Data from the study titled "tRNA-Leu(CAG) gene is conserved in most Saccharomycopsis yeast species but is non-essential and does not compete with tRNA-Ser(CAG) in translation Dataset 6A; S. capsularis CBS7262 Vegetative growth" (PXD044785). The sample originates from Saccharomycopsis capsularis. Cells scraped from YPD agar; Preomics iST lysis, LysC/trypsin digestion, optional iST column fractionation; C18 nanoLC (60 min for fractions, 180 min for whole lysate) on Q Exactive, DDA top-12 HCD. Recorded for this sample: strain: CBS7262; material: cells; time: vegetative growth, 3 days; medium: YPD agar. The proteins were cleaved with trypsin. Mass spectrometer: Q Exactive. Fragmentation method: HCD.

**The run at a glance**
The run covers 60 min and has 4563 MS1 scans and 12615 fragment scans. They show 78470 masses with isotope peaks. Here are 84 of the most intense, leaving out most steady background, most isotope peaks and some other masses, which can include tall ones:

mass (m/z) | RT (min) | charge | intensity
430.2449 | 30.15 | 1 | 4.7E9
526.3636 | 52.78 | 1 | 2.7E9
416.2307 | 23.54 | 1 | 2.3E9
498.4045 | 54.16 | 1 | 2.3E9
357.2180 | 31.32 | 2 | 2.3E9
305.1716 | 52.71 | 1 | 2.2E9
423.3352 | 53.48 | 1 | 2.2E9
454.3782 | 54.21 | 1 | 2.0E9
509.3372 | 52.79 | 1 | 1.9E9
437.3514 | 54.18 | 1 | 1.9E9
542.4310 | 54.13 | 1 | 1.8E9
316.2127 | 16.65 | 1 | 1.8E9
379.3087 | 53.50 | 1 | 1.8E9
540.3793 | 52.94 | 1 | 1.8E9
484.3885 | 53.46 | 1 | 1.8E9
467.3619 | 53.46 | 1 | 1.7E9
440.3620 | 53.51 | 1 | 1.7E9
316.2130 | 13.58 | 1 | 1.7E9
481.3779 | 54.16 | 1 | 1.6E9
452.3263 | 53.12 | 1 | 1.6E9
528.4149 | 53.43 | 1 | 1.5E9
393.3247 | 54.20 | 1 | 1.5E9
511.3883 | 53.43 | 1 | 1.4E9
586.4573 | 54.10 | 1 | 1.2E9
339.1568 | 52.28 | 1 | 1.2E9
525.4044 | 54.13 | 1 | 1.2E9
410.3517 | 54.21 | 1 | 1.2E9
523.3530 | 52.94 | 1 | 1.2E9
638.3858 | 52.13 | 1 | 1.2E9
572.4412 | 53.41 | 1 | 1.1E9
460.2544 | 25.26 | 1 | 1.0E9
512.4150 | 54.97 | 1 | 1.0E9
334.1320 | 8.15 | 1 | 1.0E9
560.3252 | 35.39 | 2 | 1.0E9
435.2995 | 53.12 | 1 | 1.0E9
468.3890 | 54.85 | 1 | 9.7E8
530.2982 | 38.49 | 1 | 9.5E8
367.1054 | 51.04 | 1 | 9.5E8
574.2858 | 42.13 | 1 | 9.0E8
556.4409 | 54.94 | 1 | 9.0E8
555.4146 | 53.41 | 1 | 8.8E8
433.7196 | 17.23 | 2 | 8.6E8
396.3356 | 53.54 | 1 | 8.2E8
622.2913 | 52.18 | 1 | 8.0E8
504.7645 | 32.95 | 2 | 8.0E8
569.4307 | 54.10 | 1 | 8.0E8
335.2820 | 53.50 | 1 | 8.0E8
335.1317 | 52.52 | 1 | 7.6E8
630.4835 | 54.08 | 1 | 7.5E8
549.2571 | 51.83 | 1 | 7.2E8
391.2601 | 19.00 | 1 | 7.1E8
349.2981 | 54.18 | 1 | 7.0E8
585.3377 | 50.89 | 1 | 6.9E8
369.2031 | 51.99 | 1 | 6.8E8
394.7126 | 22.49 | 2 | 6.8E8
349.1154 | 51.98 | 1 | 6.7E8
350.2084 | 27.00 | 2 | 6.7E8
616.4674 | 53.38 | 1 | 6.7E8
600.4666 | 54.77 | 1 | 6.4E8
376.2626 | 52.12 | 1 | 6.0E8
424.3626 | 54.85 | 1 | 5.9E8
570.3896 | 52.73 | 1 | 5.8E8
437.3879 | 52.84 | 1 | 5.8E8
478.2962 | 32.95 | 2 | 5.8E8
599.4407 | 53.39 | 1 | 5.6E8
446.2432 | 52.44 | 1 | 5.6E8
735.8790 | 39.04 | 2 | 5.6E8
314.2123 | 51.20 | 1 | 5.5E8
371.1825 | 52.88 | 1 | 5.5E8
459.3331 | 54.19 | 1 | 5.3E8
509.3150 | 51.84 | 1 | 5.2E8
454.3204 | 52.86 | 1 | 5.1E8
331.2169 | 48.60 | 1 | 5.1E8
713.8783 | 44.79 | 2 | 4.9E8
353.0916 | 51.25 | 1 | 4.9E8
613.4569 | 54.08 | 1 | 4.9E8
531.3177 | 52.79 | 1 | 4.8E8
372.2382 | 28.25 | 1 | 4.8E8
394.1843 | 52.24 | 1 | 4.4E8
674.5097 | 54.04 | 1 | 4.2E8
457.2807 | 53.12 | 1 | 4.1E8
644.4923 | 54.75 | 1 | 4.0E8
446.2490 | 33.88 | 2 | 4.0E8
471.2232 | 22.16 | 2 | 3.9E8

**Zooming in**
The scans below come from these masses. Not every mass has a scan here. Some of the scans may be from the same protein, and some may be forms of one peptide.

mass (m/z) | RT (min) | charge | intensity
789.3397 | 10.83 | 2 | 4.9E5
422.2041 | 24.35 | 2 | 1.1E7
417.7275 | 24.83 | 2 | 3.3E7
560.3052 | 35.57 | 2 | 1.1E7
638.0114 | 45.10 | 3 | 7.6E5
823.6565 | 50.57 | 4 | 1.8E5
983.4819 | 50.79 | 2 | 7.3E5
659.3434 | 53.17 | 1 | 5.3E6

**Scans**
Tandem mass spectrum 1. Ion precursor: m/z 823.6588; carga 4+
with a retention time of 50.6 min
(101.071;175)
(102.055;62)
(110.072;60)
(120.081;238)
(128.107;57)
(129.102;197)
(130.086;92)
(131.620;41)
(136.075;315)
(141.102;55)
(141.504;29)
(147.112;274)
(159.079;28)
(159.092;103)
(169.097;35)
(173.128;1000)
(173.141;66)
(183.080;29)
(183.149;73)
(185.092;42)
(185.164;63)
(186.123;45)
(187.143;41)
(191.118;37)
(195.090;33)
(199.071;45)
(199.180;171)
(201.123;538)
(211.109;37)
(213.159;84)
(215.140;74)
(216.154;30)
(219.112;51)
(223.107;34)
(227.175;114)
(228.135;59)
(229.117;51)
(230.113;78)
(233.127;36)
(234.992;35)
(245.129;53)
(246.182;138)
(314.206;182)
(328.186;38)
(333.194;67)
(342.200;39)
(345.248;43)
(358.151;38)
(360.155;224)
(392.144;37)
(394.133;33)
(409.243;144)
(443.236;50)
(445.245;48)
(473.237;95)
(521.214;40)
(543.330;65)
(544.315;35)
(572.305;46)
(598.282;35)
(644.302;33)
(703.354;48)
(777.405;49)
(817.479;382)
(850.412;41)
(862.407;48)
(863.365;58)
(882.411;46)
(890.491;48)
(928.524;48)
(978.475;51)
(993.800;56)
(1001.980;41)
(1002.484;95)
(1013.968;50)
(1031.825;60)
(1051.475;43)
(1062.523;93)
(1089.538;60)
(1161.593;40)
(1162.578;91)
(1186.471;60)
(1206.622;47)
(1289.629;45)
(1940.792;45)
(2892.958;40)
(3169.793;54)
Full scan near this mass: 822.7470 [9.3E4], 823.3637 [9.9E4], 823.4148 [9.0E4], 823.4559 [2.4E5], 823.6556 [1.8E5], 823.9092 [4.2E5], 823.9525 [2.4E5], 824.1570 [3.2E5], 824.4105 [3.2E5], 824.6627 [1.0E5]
Candidate sequences:
1. TVLIYGHYDVQPAGIEDGWDTEPFELVVK picked at isotope +1 [90%]
Peak identities: imm Q (101.071) | imm E (102.055) | imm H (110.072) | imm F (120.081) | y1-H2O (129.102) | y1-NH3 (130.086) | imm Y (136.075) | int PA-CO (141.102) | y1 (147.112) | imm W (159.092) | int PA (169.097) | y3++ (173.128) | int VL-CO (185.164) | int LI-CO (199.180) | b2 (201.123) | int VL (213.159) | int LI (227.175) | int VQ (228.135) | int PF (245.129) | y2 (246.182) | b3 (314.206) | int ELV (342.200) | y3 (345.248) | int YGH (358.151) | int YGHY (521.214) | b9 (1062.523) | b10 (1161.593)

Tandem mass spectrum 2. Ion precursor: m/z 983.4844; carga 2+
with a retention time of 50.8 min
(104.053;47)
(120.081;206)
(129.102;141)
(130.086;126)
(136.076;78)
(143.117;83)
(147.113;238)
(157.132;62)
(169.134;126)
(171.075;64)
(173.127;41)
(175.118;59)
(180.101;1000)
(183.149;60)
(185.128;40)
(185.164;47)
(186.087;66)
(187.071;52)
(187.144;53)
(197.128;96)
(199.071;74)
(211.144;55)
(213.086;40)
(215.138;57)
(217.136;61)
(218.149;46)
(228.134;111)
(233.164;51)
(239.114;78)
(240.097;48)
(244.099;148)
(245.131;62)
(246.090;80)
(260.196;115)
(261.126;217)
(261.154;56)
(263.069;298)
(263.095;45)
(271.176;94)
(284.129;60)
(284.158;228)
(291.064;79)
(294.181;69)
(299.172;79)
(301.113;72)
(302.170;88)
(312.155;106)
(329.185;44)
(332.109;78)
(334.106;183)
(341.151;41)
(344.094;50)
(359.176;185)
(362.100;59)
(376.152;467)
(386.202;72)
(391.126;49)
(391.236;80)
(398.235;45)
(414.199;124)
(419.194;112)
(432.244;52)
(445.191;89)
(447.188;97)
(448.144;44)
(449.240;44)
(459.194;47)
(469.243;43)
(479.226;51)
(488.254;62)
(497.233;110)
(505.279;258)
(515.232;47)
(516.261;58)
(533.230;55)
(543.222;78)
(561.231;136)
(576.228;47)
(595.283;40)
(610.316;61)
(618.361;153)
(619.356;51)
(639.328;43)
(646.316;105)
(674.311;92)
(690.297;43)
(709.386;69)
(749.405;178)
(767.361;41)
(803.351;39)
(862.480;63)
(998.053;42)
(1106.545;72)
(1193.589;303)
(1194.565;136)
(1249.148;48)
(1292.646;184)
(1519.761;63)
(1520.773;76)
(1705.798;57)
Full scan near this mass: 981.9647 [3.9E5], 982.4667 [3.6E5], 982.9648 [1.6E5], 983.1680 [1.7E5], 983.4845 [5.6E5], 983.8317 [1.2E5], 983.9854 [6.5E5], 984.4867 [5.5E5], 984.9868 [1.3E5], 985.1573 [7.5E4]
Candidate sequences: unidentified

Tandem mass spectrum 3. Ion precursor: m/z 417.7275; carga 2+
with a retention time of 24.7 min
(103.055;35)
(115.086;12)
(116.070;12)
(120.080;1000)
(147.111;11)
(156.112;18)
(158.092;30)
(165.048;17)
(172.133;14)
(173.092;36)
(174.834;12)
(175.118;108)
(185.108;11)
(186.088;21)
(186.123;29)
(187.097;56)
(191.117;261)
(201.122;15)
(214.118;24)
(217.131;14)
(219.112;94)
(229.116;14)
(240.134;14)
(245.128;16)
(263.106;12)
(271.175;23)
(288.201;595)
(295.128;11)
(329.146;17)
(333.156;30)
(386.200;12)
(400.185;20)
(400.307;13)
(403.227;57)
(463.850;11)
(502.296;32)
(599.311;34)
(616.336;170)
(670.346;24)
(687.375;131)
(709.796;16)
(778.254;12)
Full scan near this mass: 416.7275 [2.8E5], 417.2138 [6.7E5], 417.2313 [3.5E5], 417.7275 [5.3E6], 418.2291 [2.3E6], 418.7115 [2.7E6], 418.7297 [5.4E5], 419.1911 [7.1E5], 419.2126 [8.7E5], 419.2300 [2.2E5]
Candidate sequences:
1. FANVDIR [99%]
Peak identities: imm F (120.080) | y1-NH3 (158.092) | y1 (175.118) | int AN (186.088) | int NV-CO (186.123) | a2 (191.117) | int DI-CO (201.122) | int NV (214.118) | b2 (219.112) | int DI (229.116) | y2-NH3 (271.175) | y2 (288.201) | int NVD (329.146) | b3 (333.156) | y3-NH3 (386.200) | y3 (403.227) | y4 (502.296) | y5-NH3 (599.311) | y5 (616.336) | y6-NH3 (670.346) | y6 (687.375)

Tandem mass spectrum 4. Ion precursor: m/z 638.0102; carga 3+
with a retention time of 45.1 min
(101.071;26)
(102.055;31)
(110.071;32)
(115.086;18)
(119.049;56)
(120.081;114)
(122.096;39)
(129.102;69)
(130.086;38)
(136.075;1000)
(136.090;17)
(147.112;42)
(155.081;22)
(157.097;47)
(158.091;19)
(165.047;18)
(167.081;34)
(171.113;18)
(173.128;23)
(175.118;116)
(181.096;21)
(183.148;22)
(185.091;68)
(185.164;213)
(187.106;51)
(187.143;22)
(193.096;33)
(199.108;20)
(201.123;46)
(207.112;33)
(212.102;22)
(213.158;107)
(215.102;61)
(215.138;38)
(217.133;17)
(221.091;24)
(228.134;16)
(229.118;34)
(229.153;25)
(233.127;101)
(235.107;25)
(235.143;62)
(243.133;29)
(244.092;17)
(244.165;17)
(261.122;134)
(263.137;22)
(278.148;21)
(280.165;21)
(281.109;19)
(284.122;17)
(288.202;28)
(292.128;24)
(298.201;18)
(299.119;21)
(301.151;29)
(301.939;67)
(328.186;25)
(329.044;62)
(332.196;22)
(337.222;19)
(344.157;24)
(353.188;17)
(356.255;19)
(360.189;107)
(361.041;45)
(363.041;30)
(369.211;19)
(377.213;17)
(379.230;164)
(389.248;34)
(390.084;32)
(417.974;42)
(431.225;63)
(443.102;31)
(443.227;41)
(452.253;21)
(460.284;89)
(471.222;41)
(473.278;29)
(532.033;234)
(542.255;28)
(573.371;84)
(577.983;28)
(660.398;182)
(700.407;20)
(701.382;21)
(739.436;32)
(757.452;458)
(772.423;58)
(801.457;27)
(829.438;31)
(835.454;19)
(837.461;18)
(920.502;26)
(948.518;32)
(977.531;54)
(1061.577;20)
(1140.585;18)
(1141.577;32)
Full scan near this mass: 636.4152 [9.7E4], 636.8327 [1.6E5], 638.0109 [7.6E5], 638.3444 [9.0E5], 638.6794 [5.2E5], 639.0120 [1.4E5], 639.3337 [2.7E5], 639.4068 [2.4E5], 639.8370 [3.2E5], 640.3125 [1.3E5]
Candidate sequences:
1. LVEPYVAYGYPSLATIR [99%]
Peak identities: imm E (102.055) | imm Y (136.075) | y2-NH3++ (136.090) | int PS-CO (157.097) | y1-NH3 (158.091) | int PS-H2O (167.081) | int VA (171.113) | int SL-CO (173.128) | y1 (175.118) | int PS (185.091) | a2 (185.164) | int TI-CO (187.143) | int YG-CO (193.096) | int SL (201.123) | int AY-CO (207.112) | b2 (213.158) | int TI (215.138) | int YG (221.091) | int VE (229.118) | int PY-CO (233.127) | int AY (235.107) | int YV-CO (235.143) | int PY (261.122) | int YV (263.137) | y2 (288.202) | int AYG (292.128) | int PYV (360.189) | int PSLA (369.211) | y7++ (379.230) | y3 (389.248) | int PYVA (431.225) | y8-NH3++ (452.253) | y4 (460.284) | y5 (573.371) | y6 (660.398) | b6 (701.382) | y7-H2O (739.436) | y7 (757.452) | b7 (772.423) | y8 (920.502) | y9 (977.531) | y10 (1140.585)

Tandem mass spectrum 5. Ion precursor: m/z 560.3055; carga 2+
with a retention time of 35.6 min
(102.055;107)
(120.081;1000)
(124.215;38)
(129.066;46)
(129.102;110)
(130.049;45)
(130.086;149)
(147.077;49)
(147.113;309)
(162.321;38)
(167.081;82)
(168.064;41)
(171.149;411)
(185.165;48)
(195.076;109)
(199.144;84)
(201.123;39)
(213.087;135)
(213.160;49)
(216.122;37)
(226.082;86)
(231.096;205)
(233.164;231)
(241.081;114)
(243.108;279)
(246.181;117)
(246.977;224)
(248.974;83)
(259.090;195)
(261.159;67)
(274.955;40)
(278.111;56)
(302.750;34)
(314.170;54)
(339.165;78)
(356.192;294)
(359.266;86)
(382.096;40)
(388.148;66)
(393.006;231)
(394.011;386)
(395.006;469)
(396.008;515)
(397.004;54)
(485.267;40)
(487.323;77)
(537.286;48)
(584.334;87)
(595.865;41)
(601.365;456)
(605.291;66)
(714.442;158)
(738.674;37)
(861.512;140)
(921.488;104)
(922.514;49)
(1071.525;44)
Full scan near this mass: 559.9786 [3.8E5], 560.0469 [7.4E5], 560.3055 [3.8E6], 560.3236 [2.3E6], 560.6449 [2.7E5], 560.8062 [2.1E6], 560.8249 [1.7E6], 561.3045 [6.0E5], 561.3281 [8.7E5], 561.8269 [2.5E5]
Candidate sequences:
1. EEFINQLVK [99%]
Peak identities: a1 (102.055) | imm F (120.081) | y1-H2O (129.102) | y1-NH3 (130.086) | y1 (147.113) | a2 (231.096) | b2-H2O (241.081) | y2 (246.181) | b2 (259.090) | int INQ (356.192) | y3 (359.266) | b3-H2O (388.148) | y4 (487.323) | y5-NH3 (584.334) | y5 (601.365) | y6 (714.442) | y7 (861.512)

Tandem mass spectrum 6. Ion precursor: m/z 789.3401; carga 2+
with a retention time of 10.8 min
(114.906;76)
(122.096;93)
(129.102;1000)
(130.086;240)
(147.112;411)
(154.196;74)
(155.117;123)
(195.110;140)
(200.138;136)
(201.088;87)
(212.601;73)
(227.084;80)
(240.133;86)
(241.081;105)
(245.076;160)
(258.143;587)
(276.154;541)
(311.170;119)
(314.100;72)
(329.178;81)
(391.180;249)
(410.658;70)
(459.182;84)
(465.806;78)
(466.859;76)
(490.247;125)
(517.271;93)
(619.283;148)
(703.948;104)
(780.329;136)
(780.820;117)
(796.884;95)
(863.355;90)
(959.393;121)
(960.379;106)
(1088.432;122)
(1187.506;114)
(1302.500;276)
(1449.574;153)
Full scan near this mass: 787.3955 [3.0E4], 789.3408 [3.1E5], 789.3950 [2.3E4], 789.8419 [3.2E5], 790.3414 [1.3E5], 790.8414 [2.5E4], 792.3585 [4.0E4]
Candidate sequences: no reliable match

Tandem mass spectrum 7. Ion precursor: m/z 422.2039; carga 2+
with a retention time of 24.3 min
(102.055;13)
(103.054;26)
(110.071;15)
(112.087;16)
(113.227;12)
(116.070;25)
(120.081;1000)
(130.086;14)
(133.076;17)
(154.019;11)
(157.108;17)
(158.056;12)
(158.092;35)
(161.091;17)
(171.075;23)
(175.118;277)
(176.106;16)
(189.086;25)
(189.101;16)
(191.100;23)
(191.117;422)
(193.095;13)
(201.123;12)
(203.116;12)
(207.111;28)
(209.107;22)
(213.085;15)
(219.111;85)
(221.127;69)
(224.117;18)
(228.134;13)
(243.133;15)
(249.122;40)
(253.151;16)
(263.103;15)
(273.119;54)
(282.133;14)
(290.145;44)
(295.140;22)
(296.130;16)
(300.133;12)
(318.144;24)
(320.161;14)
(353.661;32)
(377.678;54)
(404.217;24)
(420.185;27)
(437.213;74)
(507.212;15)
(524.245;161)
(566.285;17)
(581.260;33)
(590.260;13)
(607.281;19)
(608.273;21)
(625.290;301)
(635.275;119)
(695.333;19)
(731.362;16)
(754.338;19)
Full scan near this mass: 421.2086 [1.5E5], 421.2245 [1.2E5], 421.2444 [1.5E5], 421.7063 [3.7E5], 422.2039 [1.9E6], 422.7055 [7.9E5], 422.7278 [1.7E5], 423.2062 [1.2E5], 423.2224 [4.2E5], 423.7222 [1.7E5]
Candidate sequences:
1. AFTAYDR [50%]
Peak identities: imm R-NH3 (112.087) | imm F (120.081) | y1-H2O (157.108) | y1-NH3 (158.092) | y1 (175.118) | a2 (191.117) | b2 (219.111) | int FT-CO (221.127) | int FT (249.122) | y2-NH3 (273.119) | y2 (290.145) | b3 (320.161) | y6-H2O++ (377.678) | y4-NH3 (507.212) | y4 (524.245) | y5-H2O (607.281) | y5-NH3 (608.273) | y5 (625.290) | y6-H2O (754.338)

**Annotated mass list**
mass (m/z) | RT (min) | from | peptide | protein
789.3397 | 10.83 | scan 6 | unassigned | -
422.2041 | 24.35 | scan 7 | AFTAYDR (only a guess) | Ribosomal 40S subunit protein S16B (A0AAV5QEW7), if the peptide is right
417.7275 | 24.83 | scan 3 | FANVDIR | Ribosomal 40S subunit protein S16B (A0AAV5QEW7)
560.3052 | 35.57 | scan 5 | EEFINQLVK | Ribosomal 60S subunit protein L7A (A0AAV5QD89)
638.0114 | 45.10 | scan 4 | LVEPYVAYGYPSLATIR | Ribosomal 60S subunit protein L7A (A0AAV5QD89)
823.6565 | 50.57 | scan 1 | TVLIYGHYDVQPAGIEDGWDTEPFELVVK picked at isotope +1 | Metallodipeptidase (A0AAV5QEC6)
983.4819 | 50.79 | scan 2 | unassigned | -
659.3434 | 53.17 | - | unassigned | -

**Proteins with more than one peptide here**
- Scans 4 and 5: 2 peptides of Ribosomal 60S subunit protein L7A (DASC09_000330, A0AAV5QD89, Saccharomycopsis crataegensis). These scans cover residues 139-155 and 243-251 of its 254 residues.